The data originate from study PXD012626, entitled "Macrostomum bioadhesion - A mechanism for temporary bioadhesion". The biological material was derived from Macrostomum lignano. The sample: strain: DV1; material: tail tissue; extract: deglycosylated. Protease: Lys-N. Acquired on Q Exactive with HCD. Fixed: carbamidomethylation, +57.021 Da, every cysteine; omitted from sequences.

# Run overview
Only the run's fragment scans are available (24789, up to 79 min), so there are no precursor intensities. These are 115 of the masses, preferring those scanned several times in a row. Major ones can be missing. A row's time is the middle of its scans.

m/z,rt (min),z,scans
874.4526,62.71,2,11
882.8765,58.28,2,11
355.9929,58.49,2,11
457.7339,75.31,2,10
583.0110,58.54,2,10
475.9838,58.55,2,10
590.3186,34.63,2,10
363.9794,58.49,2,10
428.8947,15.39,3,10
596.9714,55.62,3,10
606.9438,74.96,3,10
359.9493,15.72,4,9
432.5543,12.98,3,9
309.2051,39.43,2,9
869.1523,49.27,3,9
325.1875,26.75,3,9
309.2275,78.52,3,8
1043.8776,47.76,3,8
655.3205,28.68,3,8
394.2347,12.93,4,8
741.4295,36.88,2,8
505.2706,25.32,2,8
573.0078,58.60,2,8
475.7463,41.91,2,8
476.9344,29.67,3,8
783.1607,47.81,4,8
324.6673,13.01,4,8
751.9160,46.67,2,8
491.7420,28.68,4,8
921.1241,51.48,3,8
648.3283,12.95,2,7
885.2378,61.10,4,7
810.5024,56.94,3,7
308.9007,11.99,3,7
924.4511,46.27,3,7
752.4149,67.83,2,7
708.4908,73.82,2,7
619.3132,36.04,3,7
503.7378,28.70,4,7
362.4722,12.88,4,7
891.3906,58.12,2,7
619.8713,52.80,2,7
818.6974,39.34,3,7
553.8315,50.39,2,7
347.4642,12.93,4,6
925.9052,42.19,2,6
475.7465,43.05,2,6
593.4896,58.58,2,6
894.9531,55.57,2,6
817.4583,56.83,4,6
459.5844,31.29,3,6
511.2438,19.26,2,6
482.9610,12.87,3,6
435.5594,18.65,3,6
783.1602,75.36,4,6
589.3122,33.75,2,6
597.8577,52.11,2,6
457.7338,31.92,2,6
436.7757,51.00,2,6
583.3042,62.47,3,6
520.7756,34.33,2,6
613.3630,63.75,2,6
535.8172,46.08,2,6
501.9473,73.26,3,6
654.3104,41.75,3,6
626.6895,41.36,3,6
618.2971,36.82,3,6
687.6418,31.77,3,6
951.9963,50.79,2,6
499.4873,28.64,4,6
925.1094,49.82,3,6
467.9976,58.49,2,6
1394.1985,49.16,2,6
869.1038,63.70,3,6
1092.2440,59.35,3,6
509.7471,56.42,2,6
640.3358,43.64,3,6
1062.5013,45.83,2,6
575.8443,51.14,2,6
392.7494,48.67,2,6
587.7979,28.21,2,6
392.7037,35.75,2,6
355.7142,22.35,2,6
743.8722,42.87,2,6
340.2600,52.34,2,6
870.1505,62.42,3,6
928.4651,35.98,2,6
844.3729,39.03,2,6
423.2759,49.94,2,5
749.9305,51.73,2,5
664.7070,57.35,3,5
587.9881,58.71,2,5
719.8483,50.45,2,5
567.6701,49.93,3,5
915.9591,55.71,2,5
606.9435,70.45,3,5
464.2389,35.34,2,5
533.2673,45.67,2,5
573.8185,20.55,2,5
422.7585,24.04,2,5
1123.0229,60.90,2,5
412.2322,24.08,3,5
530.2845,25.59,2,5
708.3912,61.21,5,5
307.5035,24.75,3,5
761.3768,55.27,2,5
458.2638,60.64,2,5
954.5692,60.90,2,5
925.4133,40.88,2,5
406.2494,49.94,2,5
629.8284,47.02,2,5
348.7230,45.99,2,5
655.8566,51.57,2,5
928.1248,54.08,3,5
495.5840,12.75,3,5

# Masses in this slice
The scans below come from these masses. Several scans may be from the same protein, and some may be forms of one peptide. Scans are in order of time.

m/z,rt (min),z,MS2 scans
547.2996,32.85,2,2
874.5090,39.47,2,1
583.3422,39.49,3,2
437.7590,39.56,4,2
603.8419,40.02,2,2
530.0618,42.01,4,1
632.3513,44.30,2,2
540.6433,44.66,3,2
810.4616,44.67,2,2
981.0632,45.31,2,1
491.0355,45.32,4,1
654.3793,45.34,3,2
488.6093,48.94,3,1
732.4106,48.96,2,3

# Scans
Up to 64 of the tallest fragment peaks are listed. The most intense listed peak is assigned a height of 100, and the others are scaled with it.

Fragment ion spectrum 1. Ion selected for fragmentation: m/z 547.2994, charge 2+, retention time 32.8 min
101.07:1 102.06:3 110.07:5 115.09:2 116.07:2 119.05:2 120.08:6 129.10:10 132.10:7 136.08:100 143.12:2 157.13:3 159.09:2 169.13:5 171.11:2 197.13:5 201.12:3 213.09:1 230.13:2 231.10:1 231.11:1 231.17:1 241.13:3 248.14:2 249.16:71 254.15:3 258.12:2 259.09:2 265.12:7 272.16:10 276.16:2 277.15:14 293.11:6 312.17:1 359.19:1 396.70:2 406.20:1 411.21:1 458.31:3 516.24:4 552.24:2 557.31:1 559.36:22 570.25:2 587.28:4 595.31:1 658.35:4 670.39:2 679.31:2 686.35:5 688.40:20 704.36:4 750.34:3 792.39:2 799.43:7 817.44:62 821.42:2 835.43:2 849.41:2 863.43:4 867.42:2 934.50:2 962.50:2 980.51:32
Assignments: 132.10 = y1 +L, 231.17 = y2 +V, 458.31 = y4 +RA, 559.36 = y5 +T, 688.40 = y6 +E, 817.44 = y7 +E, 980.51 = y8 +Y, 277.15 = b2 +IY, 406.20 = b3 +E, 792.39 = b6 +ETR, 396.70 = b6++, 863.43 = b7 +A, 962.50 = b8 +V, 670.39 = y6-H2O, 799.43 = y7-H2O, 249.16 = a2, 835.43 = a7, 934.50 = a8, 143.12 = internal AV-CO, 171.11 = internal AV, 213.09 = internal ET-H2O, 231.10 = internal ET, 259.09 = internal EE, 265.12 = internal YE-CO, 293.11 = internal YE, 516.24 = internal EETR, 102.06 = immonium E, 136.08 = immonium Y
First choice: IYEETRAVL - 99%
Source protein: Histone H4 (A0A1I8JLE2)

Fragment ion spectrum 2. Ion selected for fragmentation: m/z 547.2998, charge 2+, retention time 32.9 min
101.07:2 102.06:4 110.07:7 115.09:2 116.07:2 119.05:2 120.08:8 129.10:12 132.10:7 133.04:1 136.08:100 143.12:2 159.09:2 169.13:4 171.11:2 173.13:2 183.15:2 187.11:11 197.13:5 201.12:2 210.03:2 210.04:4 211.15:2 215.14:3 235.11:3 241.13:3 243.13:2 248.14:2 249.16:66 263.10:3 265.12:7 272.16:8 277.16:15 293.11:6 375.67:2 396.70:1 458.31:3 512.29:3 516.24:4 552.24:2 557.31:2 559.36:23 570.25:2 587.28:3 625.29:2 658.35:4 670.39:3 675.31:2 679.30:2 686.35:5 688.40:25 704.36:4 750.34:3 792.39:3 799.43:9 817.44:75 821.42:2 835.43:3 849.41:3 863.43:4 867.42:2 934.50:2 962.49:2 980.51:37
Same precursor as scan 1 and at about the same time. Shared peaks include scan 1's b7, b8, y1, y4, y5, y6, y7 and y8.
Assignments: 132.10 = y1 +L, 458.31 = y4 +RAV, 559.36 = y5 +T, 688.40 = y6 +E, 817.44 = y7 +E, 980.51 = y8 +Y, 277.16 = b2 +IY, 792.39 = b6, 396.70 = b6++, 863.43 = b7 +A, 962.49 = b8 +V, 670.39 = y6-H2O, 799.43 = y7-H2O, 249.16 = a2, 835.43 = a7, 934.50 = a8, 143.12 = internal AV-CO, 171.11 = internal AV, 265.12 = internal YE-CO, 293.11 = internal YE, 516.24 = internal EETR, 102.06 = immonium E, 136.08 = immonium Y
First choice: IYEETRAVL - 99%
Source protein: Histone H4 (A0A1I8JLE2)

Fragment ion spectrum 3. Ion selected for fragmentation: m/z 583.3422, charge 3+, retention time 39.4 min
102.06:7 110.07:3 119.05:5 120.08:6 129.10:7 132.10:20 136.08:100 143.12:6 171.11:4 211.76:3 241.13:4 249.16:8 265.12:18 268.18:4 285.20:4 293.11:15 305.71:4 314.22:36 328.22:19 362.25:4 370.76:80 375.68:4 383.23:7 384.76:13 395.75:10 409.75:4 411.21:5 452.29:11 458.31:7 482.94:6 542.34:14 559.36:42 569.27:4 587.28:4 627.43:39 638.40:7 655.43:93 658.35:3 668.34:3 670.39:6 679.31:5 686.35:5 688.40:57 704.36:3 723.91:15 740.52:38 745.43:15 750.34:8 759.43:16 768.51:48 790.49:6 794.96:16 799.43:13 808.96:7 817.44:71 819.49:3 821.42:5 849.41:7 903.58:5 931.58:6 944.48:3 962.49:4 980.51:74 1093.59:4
Compared with scan 2, this peptide measures about 654.42 Da heavier. Recurring here: scan 2's y1, y4, y5, y6, y7 and y8. Moved by the same mass, divided by the ion's charge: scan 2's b2 to 931.58 (b8 here), b6++ to 723.91 (b12++ here).
Assignments: 132.10 = y1 +L, 458.31 = y4 +RAV, 559.36 = y5 +T, 688.40 = y6 +E, 817.44 = y7 +E, 980.51 = y8 +Y, 1093.59 = y9 +I, 285.20 = b2 +KR, 542.34 = b5 +ISG, 655.43 = b6 +L, 328.22 = b6++, 768.51 = b7 +I, 384.76 = b7++, 931.58 = b8 +Y, 723.91 = b12++, 759.43 = b13++ +A, 808.96 = b14++ +V, 670.39 = y6-H2O, 799.43 = y7-H2O, 962.49 = y8-H2O, 268.18 = b2-NH3, 638.40 = b6-NH3, 627.43 = a6, 740.52 = a7, 903.58 = a8, 143.12 = internal GL-CO, 171.11 = internal GL, 265.12 = internal YE-CO, 293.11 = internal YE, 102.06 = immonium E, 136.08 = immonium Y
First choice: KRISGLIYEETRAVL - 99%
Source protein: Histone H4 (A0A1I8JLE2)

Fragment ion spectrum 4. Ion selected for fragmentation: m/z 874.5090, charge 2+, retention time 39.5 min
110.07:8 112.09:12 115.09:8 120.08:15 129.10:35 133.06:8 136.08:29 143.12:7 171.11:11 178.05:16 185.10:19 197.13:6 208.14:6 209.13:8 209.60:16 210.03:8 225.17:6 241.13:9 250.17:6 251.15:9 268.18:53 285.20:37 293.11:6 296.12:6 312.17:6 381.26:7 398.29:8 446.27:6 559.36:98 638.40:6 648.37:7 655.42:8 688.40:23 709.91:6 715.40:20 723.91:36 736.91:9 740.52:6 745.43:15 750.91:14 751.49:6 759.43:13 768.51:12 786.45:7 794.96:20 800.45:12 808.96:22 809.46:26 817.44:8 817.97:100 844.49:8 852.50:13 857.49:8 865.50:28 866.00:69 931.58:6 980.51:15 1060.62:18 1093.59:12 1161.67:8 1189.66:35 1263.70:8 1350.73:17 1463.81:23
Same neutral mass as scan 3, in a different charge state and at about the same time. Recurring here: scan 3's b12++, b13++, b14++, y5, y6, y7, y8 and y9.
Assignments: 559.36 = y5, 688.40 = y6 +E, 817.44 = y7 +E, 980.51 = y8 +Y, 1093.59 = y9 +I, 1263.70 = y11 +GL, 1350.73 = y12 +S, 1463.81 = y13 +I, 285.20 = b2 +KR, 398.29 = b3 +I, 655.42 = b6 +SGL, 768.51 = b7 +I, 931.58 = b8 +Y, 1060.62 = b9 +E, 1189.66 = b10 +E, 723.91 = b12++ +TR, 759.43 = b13++ +A, 808.96 = b14++ +V, 268.18 = b2-NH3, 381.26 = b3-NH3, 638.40 = b6-NH3, 751.49 = b7-NH3, 715.40 = b12-NH3++, 750.91 = b13-NH3++, 800.45 = b14-NH3++, 740.52 = a7, 1161.67 = a10, 865.50 = parent-H2O++, 866.00 = parent-NH3++, 143.12 = internal GL-CO, 171.11 = internal GL, 293.11 = internal YE, 112.09 = immonium R-NH3, 136.08 = immonium Y, 809.46 = b14++ isotope
First choice: KRISGLIYEETRAVL - 99%
Source protein: Histone H4 (A0A1I8JLE2)

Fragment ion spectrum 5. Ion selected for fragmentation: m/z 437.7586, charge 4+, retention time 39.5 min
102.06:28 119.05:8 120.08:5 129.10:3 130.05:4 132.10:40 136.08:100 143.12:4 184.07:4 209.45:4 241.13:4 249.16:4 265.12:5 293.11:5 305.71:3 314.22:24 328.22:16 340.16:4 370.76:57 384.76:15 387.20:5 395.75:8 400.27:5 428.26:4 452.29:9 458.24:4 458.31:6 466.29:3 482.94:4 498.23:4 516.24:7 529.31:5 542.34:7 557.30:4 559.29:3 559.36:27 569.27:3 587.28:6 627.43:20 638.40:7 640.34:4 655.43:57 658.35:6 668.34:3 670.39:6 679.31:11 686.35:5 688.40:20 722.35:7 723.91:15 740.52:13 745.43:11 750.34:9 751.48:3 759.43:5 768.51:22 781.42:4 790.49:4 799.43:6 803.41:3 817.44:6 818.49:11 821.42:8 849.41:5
The same neutral mass as scan 3, in a different charge state and at about the same time. Recurring here: that scan's b7++, b12++, b13++, y1, y4, y5, y6 and y7.
Assignments: 132.10 = y1 +L, 458.31 = y4 +RAV, 559.36 = y5 +T, 688.40 = y6 +E, 817.44 = y7 +E, 542.34 = b5, 655.43 = b6 +L, 328.22 = b6++, 768.51 = b7 +I, 384.76 = b7++, 466.29 = b8++ +Y, 723.91 = b12++, 482.94 = b12+++, 759.43 = b13++ +A, 670.39 = y6-H2O, 799.43 = y7-H2O, 638.40 = b6-NH3, 751.48 = b7-NH3, 627.43 = a6, 740.52 = a7, 265.12 = internal YE-CO, 293.11 = internal YE, 387.20 = internal ETR, 428.26 = internal TRAV, 458.24 = internal ETRA, 516.24 = internal EETR, 102.06 = immonium E, 136.08 = immonium Y
First choice: KRISGLIYEETRAVL - 99%
Source protein: Histone H4 (A0A1I8JLE2)

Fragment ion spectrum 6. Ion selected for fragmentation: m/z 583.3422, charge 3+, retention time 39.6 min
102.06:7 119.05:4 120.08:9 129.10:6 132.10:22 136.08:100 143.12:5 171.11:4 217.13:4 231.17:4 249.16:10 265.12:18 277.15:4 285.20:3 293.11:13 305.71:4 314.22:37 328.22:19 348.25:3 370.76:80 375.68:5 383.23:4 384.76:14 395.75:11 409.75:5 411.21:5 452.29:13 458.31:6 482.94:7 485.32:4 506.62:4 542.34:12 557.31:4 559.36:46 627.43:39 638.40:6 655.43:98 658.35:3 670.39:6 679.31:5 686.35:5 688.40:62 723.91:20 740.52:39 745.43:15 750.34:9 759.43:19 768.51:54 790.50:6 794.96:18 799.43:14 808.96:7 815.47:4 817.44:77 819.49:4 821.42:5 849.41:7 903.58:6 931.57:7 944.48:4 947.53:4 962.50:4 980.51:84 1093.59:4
Same precursor as scan 3 and at about the same time. The peaks in common include that scan's b14++, y1, y4, y5, y6, y7, y8 and y9.
Assignments: 132.10 = y1 +L, 231.17 = y2 +V, 458.31 = y4 +RA, 559.36 = y5 +T, 688.40 = y6 +E, 817.44 = y7 +E, 980.51 = y8 +Y, 1093.59 = y9 +I, 285.20 = b2 +KR, 485.32 = b4 +IS, 542.34 = b5 +G, 655.43 = b6 +L, 328.22 = b6++, 768.51 = b7 +I, 384.76 = b7++, 931.57 = b8 +Y, 723.91 = b12++, 759.43 = b13++ +A, 808.96 = b14++ +V, 670.39 = y6-H2O, 799.43 = y7-H2O, 962.50 = y8-H2O, 638.40 = b6-NH3, 627.43 = a6, 740.52 = a7, 903.58 = a8, 143.12 = internal GL-CO, 171.11 = internal GL, 249.16 = internal IY-CO, 265.12 = internal YE-CO, 277.15 = internal IY, 293.11 = internal YE, 102.06 = immonium E, 136.08 = immonium Y
First choice: KRISGLIYEETRAVL - 99%
Source protein: Histone H4 (A0A1I8JLE2)

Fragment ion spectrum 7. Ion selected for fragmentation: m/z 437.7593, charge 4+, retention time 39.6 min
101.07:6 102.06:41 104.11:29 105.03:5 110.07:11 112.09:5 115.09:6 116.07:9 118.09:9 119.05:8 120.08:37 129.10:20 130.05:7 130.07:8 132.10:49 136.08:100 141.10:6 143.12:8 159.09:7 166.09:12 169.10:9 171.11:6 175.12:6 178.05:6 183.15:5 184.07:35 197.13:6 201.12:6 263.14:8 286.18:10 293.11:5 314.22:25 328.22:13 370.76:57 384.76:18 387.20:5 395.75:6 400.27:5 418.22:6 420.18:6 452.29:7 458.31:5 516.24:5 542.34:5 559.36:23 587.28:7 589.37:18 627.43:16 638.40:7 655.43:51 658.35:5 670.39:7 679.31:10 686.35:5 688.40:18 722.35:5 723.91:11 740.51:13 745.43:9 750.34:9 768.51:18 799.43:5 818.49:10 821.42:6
The same precursor as scan 5 and at about the same time. Shared peaks include scan 5's b6++, b7, b7++, b12++, y1, y4, y5 and y6.
Assignments: 132.10 = y1 +L, 458.31 = y4 +RAV, 559.36 = y5 +T, 688.40 = y6 +E, 542.34 = b5, 655.43 = b6 +L, 328.22 = b6++, 768.51 = b7 +I, 384.76 = b7++, 723.91 = b12++, 670.39 = y6-H2O, 799.43 = y7-H2O, 638.40 = b6-NH3, 627.43 = a6, 740.51 = a7, 387.20 = internal ETR, 516.24 = internal EETR, 102.06 = immonium E, 112.09 = immonium R-NH3, 136.08 = immonium Y
First choice: KRISGLIYEETRAVL - 99%
Source protein: Histone H4 (A0A1I8JLE2)

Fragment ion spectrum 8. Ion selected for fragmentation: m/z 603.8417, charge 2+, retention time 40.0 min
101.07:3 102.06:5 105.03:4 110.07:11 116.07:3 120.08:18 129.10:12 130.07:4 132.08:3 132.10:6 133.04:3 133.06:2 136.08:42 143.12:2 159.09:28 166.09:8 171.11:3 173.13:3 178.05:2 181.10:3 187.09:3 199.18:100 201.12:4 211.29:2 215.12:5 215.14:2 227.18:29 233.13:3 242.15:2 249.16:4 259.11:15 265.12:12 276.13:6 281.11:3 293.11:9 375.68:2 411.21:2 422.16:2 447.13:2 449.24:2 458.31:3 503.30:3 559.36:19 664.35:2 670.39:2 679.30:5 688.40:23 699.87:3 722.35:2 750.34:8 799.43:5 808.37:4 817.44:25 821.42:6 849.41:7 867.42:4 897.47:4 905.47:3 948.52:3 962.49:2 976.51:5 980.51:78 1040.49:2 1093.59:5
Compared with scan 2, this peptide measures about 113.08 Da heavier. Shared peaks include that scan's y1, y4, y5, y6, y7 and y8. Shifted by that mass: scan 2's b6 to 905.47 (b7 here), b7 to 976.51 (b8 here).
Assignments: 132.10 = y1 +L, 458.31 = y4 +RAV, 559.36 = y5 +T, 688.40 = y6 +E, 817.44 = y7 +E, 980.51 = y8 +Y, 1093.59 = y9 +I, 227.18 = b2 +LI, 905.47 = b7, 976.51 = b8 +A, 670.39 = y6-H2O, 799.43 = y7-H2O, 962.49 = y8-H2O, 199.18 = a2, 948.52 = a8, 143.12 = internal AV-CO, 171.11 = internal AV, 265.12 = internal YE-CO, 293.11 = internal YE, 422.16 = internal YEE, 102.06 = immonium E, 136.08 = immonium Y
First choice: LIYEETRAVL - 99%
Source protein: Histone H4 (A0A1I8JLE2)

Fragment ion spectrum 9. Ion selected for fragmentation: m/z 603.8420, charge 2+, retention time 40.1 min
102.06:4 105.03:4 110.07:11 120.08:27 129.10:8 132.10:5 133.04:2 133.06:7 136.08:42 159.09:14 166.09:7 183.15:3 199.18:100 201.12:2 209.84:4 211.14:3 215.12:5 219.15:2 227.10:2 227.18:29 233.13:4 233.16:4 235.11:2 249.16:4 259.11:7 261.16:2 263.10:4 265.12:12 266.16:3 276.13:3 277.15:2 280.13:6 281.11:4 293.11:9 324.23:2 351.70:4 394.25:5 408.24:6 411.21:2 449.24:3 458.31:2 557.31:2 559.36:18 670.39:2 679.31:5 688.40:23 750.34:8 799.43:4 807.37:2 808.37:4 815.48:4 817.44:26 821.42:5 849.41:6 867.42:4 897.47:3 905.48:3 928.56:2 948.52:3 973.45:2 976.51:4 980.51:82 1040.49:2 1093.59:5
Same precursor as scan 8 and at about the same time. Shared peaks include scan 8's b8, y1, y4, y5, y6, y7, y8 and y9.
Assignments: 132.10 = y1 +L, 458.31 = y4 +RAV, 559.36 = y5 +T, 688.40 = y6 +E, 817.44 = y7 +E, 980.51 = y8 +Y, 1093.59 = y9 +I, 227.18 = b2 +LI, 905.48 = b7, 976.51 = b8 +A, 670.39 = y6-H2O, 799.43 = y7-H2O, 199.18 = a2, 948.52 = a8, 249.16 = internal IY-CO, 265.12 = internal YE-CO, 277.15 = internal IY, 293.11 = internal YE, 102.06 = immonium E, 136.08 = immonium Y
First choice: LIYEETRAVL - 99%
Source protein: Histone H4 (A0A1I8JLE2)

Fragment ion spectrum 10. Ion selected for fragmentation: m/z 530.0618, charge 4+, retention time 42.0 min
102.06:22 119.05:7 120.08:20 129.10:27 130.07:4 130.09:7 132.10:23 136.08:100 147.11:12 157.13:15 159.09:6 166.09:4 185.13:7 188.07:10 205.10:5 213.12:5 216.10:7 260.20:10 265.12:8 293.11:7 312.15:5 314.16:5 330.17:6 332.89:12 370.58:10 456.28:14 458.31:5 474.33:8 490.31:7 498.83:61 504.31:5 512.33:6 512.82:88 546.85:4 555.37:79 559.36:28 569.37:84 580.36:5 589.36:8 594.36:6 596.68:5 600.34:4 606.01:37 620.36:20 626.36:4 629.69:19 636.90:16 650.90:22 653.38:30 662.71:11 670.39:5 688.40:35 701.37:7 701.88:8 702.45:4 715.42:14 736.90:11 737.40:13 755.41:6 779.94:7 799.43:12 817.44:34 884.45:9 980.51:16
Against scan 7, the neutral mass is about 369.21 Da heavier. The peaks in common include that scan's y1, y4, y5 and y6. Moved by the same mass, divided by the ion's charge: that scan's b6++ to 512.82 (b10++ here), b7++ to 569.37 (b11++ here).
Assignments: 132.10 = y1 +L, 458.31 = y4 +RAV, 559.36 = y5 +T, 688.40 = y6 +E, 817.44 = y7 +E, 980.51 = y8 +Y, 456.28 = b9++, 512.82 = b10++ +L, 569.37 = b11++ +I, 650.90 = b12++ +Y, 715.42 = b13++ +E, 779.94 = b14++ +E, 606.01 = b16+++ +TR, 629.69 = b17+++ +A, 662.71 = b18+++ +V, 670.39 = y6-H2O, 799.43 = y7-H2O, 504.31 = b10-NH3++, 265.12 = internal YE-CO, 293.11 = internal YE, 102.06 = immonium E, 136.08 = immonium Y
First choice: RGGVKRISGLIYEETRAVL - 99%
Source protein: Histone H4 (A0A1I8JLE2)

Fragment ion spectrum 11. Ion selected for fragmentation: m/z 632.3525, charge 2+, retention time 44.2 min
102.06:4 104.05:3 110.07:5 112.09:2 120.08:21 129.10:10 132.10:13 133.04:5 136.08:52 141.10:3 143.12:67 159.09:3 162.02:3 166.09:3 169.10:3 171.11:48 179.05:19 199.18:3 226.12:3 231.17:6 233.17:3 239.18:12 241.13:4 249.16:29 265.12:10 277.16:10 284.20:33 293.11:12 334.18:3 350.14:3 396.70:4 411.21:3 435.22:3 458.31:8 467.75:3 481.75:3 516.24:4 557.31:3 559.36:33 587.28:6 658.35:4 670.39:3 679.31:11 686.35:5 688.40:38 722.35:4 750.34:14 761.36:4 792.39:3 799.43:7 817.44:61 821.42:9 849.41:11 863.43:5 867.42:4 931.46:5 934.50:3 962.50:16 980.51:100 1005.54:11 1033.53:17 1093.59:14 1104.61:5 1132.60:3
Compared with scan 9, the neutral mass is about 57.02 Da heavier. Recurring here: that scan's y1, y4, y5, y6, y7, y8 and y9. Shifted by that mass: scan 9's b2 to 284.20 (b3 here), b7 to 962.50 (b8 here), b8 to 1033.53 (b9 here).
Assignments: 132.10 = y1 +L, 231.17 = y2 +V, 458.31 = y4 +RA, 559.36 = y5 +T, 688.40 = y6 +E, 817.44 = y7 +E, 980.51 = y8 +Y, 1093.59 = y9 +I, 171.11 = b2 +GL, 284.20 = b3 +I, 962.50 = b8, 481.75 = b8++, 1033.53 = b9 +A, 1132.60 = b10 +V, 670.39 = y6-H2O, 799.43 = y7-H2O, 143.12 = a2, 934.50 = a8, 1005.54 = a9, 1104.61 = a10, 249.16 = internal IY-CO, 265.12 = internal YE-CO, 277.16 = internal IY, 293.11 = internal YE, 516.24 = internal EETR, 102.06 = immonium E, 112.09 = immonium R-NH3, 136.08 = immonium Y
First choice: GLIYEETRAVL - 99%
Source protein: Histone H4 (A0A1I8JLE2)

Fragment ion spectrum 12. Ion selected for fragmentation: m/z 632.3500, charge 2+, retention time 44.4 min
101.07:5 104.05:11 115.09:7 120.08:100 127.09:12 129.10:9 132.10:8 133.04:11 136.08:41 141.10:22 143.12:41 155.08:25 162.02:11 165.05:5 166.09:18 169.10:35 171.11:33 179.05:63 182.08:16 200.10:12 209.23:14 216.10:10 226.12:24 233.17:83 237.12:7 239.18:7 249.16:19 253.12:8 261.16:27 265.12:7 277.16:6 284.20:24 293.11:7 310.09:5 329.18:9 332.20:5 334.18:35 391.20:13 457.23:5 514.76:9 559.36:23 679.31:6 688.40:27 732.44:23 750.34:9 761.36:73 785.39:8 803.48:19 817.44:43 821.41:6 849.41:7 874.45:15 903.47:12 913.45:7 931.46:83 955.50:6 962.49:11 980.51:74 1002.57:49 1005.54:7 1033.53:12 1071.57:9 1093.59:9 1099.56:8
Same precursor as scan 11 and at about the same time. Recurring here: that scan's b8, b9, y1, y5, y6, y7, y8 and y9.
Assignments: 132.10 = y1 +L, 559.36 = y5, 688.40 = y6 +E, 817.44 = y7 +E, 980.51 = y8 +Y, 1093.59 = y9 +I, 171.11 = b2 +GL, 284.20 = b3 +I, 962.49 = b8, 1033.53 = b9 +A, 143.12 = a2, 1005.54 = a9, 136.08 = immonium Y
First choice: GLIYEETRAVL - 99%
Source protein: Histone H4 (A0A1I8JLE2)

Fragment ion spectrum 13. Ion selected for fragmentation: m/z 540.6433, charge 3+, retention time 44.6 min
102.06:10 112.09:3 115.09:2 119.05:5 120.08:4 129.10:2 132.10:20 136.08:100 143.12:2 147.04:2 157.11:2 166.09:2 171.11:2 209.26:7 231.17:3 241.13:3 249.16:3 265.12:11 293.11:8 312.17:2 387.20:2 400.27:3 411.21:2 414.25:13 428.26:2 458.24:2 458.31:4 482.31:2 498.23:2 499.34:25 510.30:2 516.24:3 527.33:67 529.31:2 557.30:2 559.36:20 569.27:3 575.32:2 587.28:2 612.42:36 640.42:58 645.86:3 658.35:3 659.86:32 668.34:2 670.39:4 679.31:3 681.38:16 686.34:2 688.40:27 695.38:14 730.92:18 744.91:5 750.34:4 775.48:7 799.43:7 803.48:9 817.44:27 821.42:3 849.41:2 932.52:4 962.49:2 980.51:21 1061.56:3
Relative to scan 4, this peptide measures about 128.10 Da lighter. Shared peaks include that scan's y5, y6, y7 and y8. Moved by the same mass: that scan's b6 to 527.33 (b5 here), b7 to 640.42 (b6 here), b8 to 803.48 (b7 here), b9 to 932.52 (b8 here), b10 to 1061.56 (b9 here).
Assignments: 132.10 = y1 +L, 231.17 = y2 +V, 458.31 = y4 +RA, 559.36 = y5 +T, 688.40 = y6 +E, 817.44 = y7 +E, 980.51 = y8 +Y, 414.25 = b4, 527.33 = b5 +L, 640.42 = b6 +I, 803.48 = b7 +Y, 932.52 = b8 +E, 1061.56 = b9 +E, 659.86 = b11++ +TR, 695.38 = b12++ +A, 744.91 = b13++ +V, 670.39 = y6-H2O, 799.43 = y7-H2O, 962.49 = y8-H2O, 510.30 = b5-NH3, 499.34 = a5, 612.42 = a6, 775.48 = a7, 143.12 = internal GL-CO, 171.11 = internal GL, 265.12 = internal YE-CO, 293.11 = internal YE, 387.20 = internal ETR, 428.26 = internal TRAV, 458.24 = internal ETRA, 516.24 = internal EETR, 102.06 = immonium E, 112.09 = immonium R-NH3, 136.08 = immonium Y
First choice: RISGLIYEETRAVL - 99%
Source protein: Histone H4 (A0A1I8JLE2)

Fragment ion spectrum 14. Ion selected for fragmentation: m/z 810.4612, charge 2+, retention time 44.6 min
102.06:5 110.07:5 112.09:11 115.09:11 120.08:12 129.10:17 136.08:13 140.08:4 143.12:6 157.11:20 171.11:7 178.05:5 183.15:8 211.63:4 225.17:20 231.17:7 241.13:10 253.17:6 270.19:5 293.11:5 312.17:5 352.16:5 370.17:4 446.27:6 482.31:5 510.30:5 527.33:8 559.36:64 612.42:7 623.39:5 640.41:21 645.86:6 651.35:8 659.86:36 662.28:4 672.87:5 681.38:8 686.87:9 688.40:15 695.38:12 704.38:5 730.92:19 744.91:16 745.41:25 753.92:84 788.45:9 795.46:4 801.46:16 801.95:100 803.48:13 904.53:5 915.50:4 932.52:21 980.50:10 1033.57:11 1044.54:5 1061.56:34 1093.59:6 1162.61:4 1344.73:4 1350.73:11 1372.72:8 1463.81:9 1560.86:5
The same neutral mass as scan 13, in a different charge state and at about the same time. Recurring here: that scan's b9, b11++, b12++, b13++, y2, y5, y6 and y8.
Assignments: 231.17 = y2 +VL, 559.36 = y5 +TRA, 688.40 = y6 +E, 980.50 = y8 +YE, 1093.59 = y9 +I, 1350.73 = y12 +SGL, 1463.81 = y13 +I, 270.19 = b2 +RI, 527.33 = b5 +SGL, 640.41 = b6 +I, 803.48 = b7 +Y, 932.52 = b8 +E, 1061.56 = b9 +E, 1162.61 = b10 +T, 659.86 = b11++ +R, 695.38 = b12++ +A, 744.91 = b13++ +V, 253.17 = b2-NH3, 510.30 = b5-NH3, 623.39 = b6-NH3, 915.50 = b8-NH3, 1044.54 = b9-NH3, 651.35 = b11-NH3++, 1372.72 = b12-NH3, 686.87 = b12-NH3++, 612.42 = a6, 904.53 = a8, 1033.57 = a9, 801.46 = parent-H2O++, 801.95 = parent-NH3++, 143.12 = internal GL-CO, 171.11 = internal GL, 293.11 = internal YE, 102.06 = immonium E, 112.09 = immonium R-NH3, 136.08 = immonium Y, 745.41 = b13++ isotope
First choice: RISGLIYEETRAVL - 99%
Source protein: Histone H4 (A0A1I8JLE2)

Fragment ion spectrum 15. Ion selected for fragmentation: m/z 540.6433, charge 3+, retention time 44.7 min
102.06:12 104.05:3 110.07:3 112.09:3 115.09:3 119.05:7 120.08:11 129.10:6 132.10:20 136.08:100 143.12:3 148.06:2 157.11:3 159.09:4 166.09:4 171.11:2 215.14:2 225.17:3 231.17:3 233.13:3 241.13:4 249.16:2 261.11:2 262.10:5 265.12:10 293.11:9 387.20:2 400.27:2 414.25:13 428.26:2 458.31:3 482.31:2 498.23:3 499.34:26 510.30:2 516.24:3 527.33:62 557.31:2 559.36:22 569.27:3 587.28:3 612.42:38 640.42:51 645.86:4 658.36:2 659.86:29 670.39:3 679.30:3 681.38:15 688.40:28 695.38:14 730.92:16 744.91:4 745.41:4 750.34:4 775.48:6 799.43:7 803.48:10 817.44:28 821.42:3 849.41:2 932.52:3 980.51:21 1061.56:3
The same precursor as scan 13 and at about the same time. Shared peaks include that scan's b13++, y1, y2, y4, y5, y6, y7 and y8.
Assignments: 132.10 = y1 +L, 231.17 = y2 +V, 458.31 = y4 +RA, 559.36 = y5 +T, 688.40 = y6 +E, 817.44 = y7 +E, 980.51 = y8 +Y, 414.25 = b4, 527.33 = b5 +L, 640.42 = b6 +I, 803.48 = b7 +Y, 932.52 = b8 +E, 1061.56 = b9 +E, 659.86 = b11++ +TR, 695.38 = b12++ +A, 744.91 = b13++ +V, 670.39 = y6-H2O, 799.43 = y7-H2O, 510.30 = b5-NH3, 499.34 = a5, 612.42 = a6, 775.48 = a7, 143.12 = internal GL-CO, 171.11 = internal GL, 265.12 = internal YE-CO, 293.11 = internal YE, 387.20 = internal ETR, 428.26 = internal TRAV, 516.24 = internal EETR, 102.06 = immonium E, 112.09 = immonium R-NH3, 136.08 = immonium Y, 745.41 = b13++ isotope
First choice: RISGLIYEETRAVL - 99%
Source protein: Histone H4 (A0A1I8JLE2)

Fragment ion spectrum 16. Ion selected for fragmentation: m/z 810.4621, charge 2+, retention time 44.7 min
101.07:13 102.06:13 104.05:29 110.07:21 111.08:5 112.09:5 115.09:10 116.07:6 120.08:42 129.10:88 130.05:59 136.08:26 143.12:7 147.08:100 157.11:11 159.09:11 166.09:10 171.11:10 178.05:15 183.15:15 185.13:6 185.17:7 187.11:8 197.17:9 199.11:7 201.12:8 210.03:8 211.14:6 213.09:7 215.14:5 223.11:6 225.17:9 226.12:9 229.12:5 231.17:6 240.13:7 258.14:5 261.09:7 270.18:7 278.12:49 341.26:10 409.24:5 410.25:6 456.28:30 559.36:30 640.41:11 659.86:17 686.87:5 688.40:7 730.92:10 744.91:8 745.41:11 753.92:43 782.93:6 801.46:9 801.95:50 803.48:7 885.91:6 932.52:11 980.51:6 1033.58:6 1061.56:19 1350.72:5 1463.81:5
Same neutral mass as scan 13, in a different charge state and at about the same time. The peaks in common include that scan's b8, b9, b11++, b13++, y2, y5, y6 and y8.
Assignments: 231.17 = y2 +VL, 559.36 = y5 +TRA, 688.40 = y6 +E, 980.51 = y8 +YE, 1350.72 = y12, 1463.81 = y13 +I, 640.41 = b6, 803.48 = b7 +Y, 932.52 = b8 +E, 1061.56 = b9 +E, 659.86 = b11++ +TR, 744.91 = b13++ +AV, 686.87 = b12-NH3++, 801.46 = parent-H2O++, 801.95 = parent-NH3++, 240.13 = internal ISG-H2O, 258.14 = internal ISG, 102.06 = immonium E, 112.09 = immonium R-NH3, 136.08 = immonium Y, 745.41 = b13++ isotope
First choice: RISGLIYEETRAVL - 99%
Source protein: Histone H4 (A0A1I8JLE2)

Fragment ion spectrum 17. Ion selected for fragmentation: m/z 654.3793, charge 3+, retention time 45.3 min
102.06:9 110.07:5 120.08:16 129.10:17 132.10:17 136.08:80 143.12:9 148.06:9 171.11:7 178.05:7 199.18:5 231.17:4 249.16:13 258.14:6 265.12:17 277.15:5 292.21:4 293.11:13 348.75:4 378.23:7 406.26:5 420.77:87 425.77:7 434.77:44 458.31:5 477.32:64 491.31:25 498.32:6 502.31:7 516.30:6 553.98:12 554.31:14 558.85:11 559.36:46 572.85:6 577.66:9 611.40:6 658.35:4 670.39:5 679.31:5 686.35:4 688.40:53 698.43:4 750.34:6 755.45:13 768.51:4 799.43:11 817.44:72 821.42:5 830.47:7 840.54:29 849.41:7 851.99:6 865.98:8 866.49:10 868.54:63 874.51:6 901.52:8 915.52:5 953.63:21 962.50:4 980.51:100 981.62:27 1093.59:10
Compared with scan 10, this peptide measures about 156.10 Da lighter. Shared peaks include scan 10's y1, y4, y5, y6, y7 and y8. Moved by the same mass, divided by the ion's charge: scan 10's b9++ to 378.23 (b8++ here), b10++ to 434.77 (b9++ here), b11++ to 491.31 (b10++ here), b12++ to 572.85 (b11++ here).
Assignments: 132.10 = y1 +L, 231.17 = y2 +V, 458.31 = y4 +RA, 559.36 = y5 +T, 688.40 = y6 +E, 817.44 = y7 +E, 980.51 = y8 +Y, 1093.59 = y9 +I, 874.51 = y15++, 498.32 = b5, 611.40 = b6 +I, 698.43 = b7 +S, 755.45 = b8 +G, 378.23 = b8++, 868.54 = b9 +L, 434.77 = b9++, 981.62 = b10 +I, 491.31 = b10++, 572.85 = b11++ +Y, 830.47 = b15++, 865.98 = b16++ +A, 915.52 = b17++ +V, 670.39 = y6-H2O, 799.43 = y7-H2O, 962.50 = y8-H2O, 425.77 = b9-H2O++, 840.54 = a9, 953.63 = a10, 143.12 = internal GL-CO, 171.11 = internal GL, 249.16 = internal IY-CO, 258.14 = internal ISG, 265.12 = internal YE-CO, 277.15 = internal IY, 293.11 = internal YE, 102.06 = immonium E, 136.08 = immonium Y, 866.49 = b16++ isotope
First choice: GGVKRISGLIYEETRAVL - 99%
Source protein: Histone H4 (A0A1I8JLE2)

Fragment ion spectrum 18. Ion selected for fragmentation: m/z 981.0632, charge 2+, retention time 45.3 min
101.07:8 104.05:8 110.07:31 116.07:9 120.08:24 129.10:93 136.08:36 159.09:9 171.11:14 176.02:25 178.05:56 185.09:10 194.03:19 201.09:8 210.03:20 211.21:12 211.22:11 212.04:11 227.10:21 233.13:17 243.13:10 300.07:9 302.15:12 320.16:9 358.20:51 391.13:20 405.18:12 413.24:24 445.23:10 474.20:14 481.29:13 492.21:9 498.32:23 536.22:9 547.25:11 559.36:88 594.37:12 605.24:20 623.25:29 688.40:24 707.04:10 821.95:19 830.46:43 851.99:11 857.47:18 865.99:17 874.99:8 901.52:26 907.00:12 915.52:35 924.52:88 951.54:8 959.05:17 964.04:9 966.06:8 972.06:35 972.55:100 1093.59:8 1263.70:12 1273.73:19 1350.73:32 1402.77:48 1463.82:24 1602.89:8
Same neutral mass as scan 17, in a different charge state and at about the same time. The peaks in common include that scan's b5, b15++, b16++, b17++, y5, y6 and y9.
Assignments: 559.36 = y5, 688.40 = y6 +E, 1093.59 = y9 +IYE, 1263.70 = y11 +GL, 1350.73 = y12 +S, 1463.82 = y13 +I, 498.32 = b5, 1273.73 = b12, 1402.77 = b13 +E, 830.46 = b15++ +TR, 865.99 = b16++ +A, 915.52 = b17++ +V, 1602.89 = y14-NH3, 481.29 = b5-NH3, 594.37 = b6-NH3, 821.95 = b15-NH3++, 857.47 = b16-NH3++, 907.00 = b17-NH3++, 972.06 = parent-H2O++, 972.55 = parent-NH3++, 171.11 = internal GL, 136.08 = immonium Y
First choice: GGVKRISGLIYEETRAVL - 99%
Source protein: Histone H4 (A0A1I8JLE2)

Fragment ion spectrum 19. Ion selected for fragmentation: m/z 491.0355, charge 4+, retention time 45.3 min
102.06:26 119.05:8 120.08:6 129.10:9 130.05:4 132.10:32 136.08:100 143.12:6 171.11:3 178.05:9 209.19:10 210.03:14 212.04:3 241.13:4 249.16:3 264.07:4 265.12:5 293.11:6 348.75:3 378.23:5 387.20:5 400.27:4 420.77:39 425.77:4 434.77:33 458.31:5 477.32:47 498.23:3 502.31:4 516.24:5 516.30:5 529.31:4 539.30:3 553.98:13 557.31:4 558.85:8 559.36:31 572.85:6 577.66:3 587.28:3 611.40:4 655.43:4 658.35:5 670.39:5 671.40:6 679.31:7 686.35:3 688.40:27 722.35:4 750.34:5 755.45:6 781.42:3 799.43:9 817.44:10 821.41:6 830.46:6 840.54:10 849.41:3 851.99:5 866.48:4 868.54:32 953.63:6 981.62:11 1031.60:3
The same neutral mass as scan 18, at another charge and at about the same time. Shared peaks include scan 18's b15++, y5 and y6.
Assignments: 132.10 = y1 +L, 458.31 = y4 +RAV, 559.36 = y5 +T, 688.40 = y6 +E, 817.44 = y7 +E, 611.40 = b6, 755.45 = b8 +SG, 378.23 = b8++, 868.54 = b9 +L, 434.77 = b9++, 981.62 = b10 +I, 572.85 = b11++ +Y, 830.46 = b15++, 553.98 = b15+++, 577.66 = b16+++ +A, 670.39 = y6-H2O, 799.43 = y7-H2O, 425.77 = b9-H2O++, 840.54 = a9, 953.63 = a10, 143.12 = internal GL-CO, 171.11 = internal GL, 265.12 = internal YE-CO, 293.11 = internal YE, 387.20 = internal ETR, 516.24 = internal EETR, 102.06 = immonium E, 136.08 = immonium Y
First choice: GGVKRISGLIYEETRAVL - 99%
Source protein: Histone H4 (A0A1I8JLE2)

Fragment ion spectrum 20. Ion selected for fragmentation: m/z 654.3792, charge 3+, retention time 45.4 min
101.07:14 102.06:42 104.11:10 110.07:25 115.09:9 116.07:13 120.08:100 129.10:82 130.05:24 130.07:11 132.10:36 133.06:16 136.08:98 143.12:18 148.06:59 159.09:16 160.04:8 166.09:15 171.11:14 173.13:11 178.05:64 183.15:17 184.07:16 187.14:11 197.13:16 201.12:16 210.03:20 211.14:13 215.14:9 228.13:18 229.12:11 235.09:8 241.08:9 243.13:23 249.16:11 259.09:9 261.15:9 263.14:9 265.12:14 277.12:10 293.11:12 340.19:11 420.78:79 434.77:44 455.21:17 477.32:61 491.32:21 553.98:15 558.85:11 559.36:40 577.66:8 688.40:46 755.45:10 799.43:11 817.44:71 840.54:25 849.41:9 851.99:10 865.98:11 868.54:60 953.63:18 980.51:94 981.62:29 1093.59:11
The same precursor as scan 17 and at about the same time. Shared peaks include scan 17's b10++, b16++, y1, y5, y6, y7, y8 and y9.
Assignments: 132.10 = y1 +L, 559.36 = y5, 688.40 = y6 +E, 817.44 = y7 +E, 980.51 = y8 +Y, 1093.59 = y9 +I, 755.45 = b8, 868.54 = b9 +L, 434.77 = b9++, 981.62 = b10 +I, 491.32 = b10++, 865.98 = b16++, 799.43 = y7-H2O, 840.54 = a9, 953.63 = a10, 102.06 = immonium E, 136.08 = immonium Y
First choice: GGVKRISGLIYEETRAVL - 90%
Source protein: Histone H4 (A0A1I8JLE2)

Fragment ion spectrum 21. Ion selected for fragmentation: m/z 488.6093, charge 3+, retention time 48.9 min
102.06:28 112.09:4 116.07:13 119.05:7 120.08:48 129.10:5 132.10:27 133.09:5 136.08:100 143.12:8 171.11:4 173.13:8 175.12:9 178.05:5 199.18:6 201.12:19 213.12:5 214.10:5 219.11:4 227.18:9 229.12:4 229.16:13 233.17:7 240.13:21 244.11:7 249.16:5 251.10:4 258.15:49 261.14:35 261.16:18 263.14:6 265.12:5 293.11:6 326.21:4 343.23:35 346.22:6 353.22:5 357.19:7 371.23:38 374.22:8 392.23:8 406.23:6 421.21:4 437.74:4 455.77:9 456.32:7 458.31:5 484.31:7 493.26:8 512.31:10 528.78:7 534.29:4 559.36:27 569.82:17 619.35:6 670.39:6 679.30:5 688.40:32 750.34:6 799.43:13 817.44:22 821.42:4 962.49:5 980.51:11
Against scan 14, this peptide measures about 156.10 Da lighter. The peaks in common include scan 14's y5, y6 and y8. Shifted by that mass: scan 14's b5 to 371.23 (b4 here), b6 to 484.31 (b5 here).
Assignments: 132.10 = y1 +L, 458.31 = y4 +RAV, 559.36 = y5 +T, 688.40 = y6 +E, 817.44 = y7 +E, 980.51 = y8 +Y, 201.12 = b2 +IS, 258.15 = b3 +G, 371.23 = b4 +L, 484.31 = b5 +I, 670.39 = y6-H2O, 799.43 = y7-H2O, 962.49 = y8-H2O, 240.13 = b3-H2O, 353.22 = b4-H2O, 173.13 = a2, 343.23 = a4, 456.32 = a5, 143.12 = internal GL-CO, 171.11 = internal GL, 199.18 = internal LI-CO, 227.18 = internal LI, 265.12 = internal YE-CO, 293.11 = internal YE, 102.06 = immonium E, 112.09 = immonium R-NH3, 136.08 = immonium Y
First choice: ISGLIYEETRAVL - 99%
Source protein: Histone H4 (A0A1I8JLE2)

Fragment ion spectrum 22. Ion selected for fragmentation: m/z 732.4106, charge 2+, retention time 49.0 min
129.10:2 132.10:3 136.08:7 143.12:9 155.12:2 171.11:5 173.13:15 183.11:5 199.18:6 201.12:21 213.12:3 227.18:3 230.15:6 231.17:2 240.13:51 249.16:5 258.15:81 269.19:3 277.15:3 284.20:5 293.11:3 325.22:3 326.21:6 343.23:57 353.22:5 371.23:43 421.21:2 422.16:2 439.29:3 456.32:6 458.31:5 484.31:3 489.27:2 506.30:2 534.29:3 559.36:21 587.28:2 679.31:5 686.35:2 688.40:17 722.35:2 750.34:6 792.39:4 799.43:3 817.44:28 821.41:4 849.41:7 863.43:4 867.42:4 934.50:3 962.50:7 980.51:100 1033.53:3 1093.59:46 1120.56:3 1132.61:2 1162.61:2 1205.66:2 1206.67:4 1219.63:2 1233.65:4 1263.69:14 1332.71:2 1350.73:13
Same neutral mass as scan 21, in a different charge state and at about the same time. Shared peaks include scan 21's b4, b5, y1, y4, y5, y6, y7 and y8.
Assignments: 132.10 = y1 +L, 231.17 = y2 +V, 458.31 = y4 +RA, 559.36 = y5 +T, 688.40 = y6 +E, 817.44 = y7 +E, 980.51 = y8 +Y, 1093.59 = y9 +I, 1206.67 = y10 +L, 1263.69 = y11 +G, 1350.73 = y12 +S, 201.12 = b2 +IS, 258.15 = b3 +G, 371.23 = b4 +L, 484.31 = b5 +I, 1162.61 = b10, 1233.65 = b11 +A, 1332.71 = b12 +V, 284.20 = y3-H2O, 799.43 = y7-H2O, 962.50 = y8-H2O, 183.11 = b2-H2O, 240.13 = b3-H2O, 353.22 = b4-H2O, 173.13 = a2, 230.15 = a3, 343.23 = a4, 456.32 = a5, 1205.66 = a11, 143.12 = internal GL-CO, 171.11 = internal GL, 199.18 = internal LI-CO, 227.18 = internal LI, 249.16 = internal IY-CO, 277.15 = internal IY, 293.11 = internal YE, 422.16 = internal YEE, 136.08 = immonium Y
First choice: ISGLIYEETRAVL - 99%
Source protein: Histone H4 (A0A1I8JLE2)

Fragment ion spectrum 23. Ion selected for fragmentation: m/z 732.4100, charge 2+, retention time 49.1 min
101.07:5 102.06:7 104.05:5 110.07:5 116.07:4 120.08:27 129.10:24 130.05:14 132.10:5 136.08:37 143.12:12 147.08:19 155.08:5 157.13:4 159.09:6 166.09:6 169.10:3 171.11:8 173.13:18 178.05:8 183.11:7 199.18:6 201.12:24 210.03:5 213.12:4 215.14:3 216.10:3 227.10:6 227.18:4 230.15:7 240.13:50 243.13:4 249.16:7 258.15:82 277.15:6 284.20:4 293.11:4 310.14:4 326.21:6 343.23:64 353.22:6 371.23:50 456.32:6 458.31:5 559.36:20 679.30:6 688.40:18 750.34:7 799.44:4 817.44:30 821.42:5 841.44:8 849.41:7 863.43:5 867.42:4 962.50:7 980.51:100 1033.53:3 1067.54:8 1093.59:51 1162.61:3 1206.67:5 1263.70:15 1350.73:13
Same neutral mass as scan 21, in a different charge state and at about the same time. Shared peaks include scan 21's b3, b4, y1, y4, y5, y6, y7 and y8.
Assignments: 132.10 = y1 +L, 458.31 = y4 +RAV, 559.36 = y5 +T, 688.40 = y6 +E, 817.44 = y7 +E, 980.51 = y8 +Y, 1093.59 = y9 +I, 1206.67 = y10 +L, 1263.70 = y11 +G, 1350.73 = y12 +S, 201.12 = b2 +IS, 258.15 = b3 +G, 371.23 = b4 +L, 1162.61 = b10, 284.20 = y3-H2O, 799.44 = y7-H2O, 962.50 = y8-H2O, 183.11 = b2-H2O, 240.13 = b3-H2O, 353.22 = b4-H2O, 173.13 = a2, 230.15 = a3, 343.23 = a4, 143.12 = internal GL-CO, 171.11 = internal GL, 199.18 = internal LI-CO, 227.18 = internal LI, 249.16 = internal IY-CO, 277.15 = internal IY, 293.11 = internal YE, 102.06 = immonium E, 136.08 = immonium Y
First choice: ISGLIYEETRAVL - 99%
Source protein: Histone H4 (A0A1I8JLE2)

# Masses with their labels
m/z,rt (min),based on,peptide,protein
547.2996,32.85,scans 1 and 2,IYEETRAVL,Histone H4 (A0A1I8JLE2)
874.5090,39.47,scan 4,KRISGLIYEETRAVL,Histone H4 (A0A1I8JLE2)
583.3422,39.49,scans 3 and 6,KRISGLIYEETRAVL,Histone H4 (A0A1I8JLE2)
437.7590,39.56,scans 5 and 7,KRISGLIYEETRAVL,Histone H4 (A0A1I8JLE2)
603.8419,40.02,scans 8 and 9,LIYEETRAVL,Histone H4 (A0A1I8JLE2)
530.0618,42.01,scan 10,RGGVKRISGLIYEETRAVL,Histone H4 (A0A1I8JLE2)
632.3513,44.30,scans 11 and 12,GLIYEETRAVL,Histone H4 (A0A1I8JLE2)
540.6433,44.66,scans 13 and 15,RISGLIYEETRAVL,Histone H4 (A0A1I8JLE2)
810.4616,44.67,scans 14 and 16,RISGLIYEETRAVL,Histone H4 (A0A1I8JLE2)
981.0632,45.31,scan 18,GGVKRISGLIYEETRAVL,Histone H4 (A0A1I8JLE2)
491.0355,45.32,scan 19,GGVKRISGLIYEETRAVL,Histone H4 (A0A1I8JLE2)
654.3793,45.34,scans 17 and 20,GGVKRISGLIYEETRAVL,Histone H4 (A0A1I8JLE2)
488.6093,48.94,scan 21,ISGLIYEETRAVL,Histone H4 (A0A1I8JLE2)
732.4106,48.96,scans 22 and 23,ISGLIYEETRAVL,Histone H4 (A0A1I8JLE2)

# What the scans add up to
- Scans 1, 2, 3, 4, 5, 6, 7, 8, 9, 10, 11, 12, 13, 14, 15, 16, 17, 18, 19, 20, 21, 22 and 23: 8 peptides of Histone H4 (A0A1I8JLE2). These scans cover residues 34-52 of its 142 residues.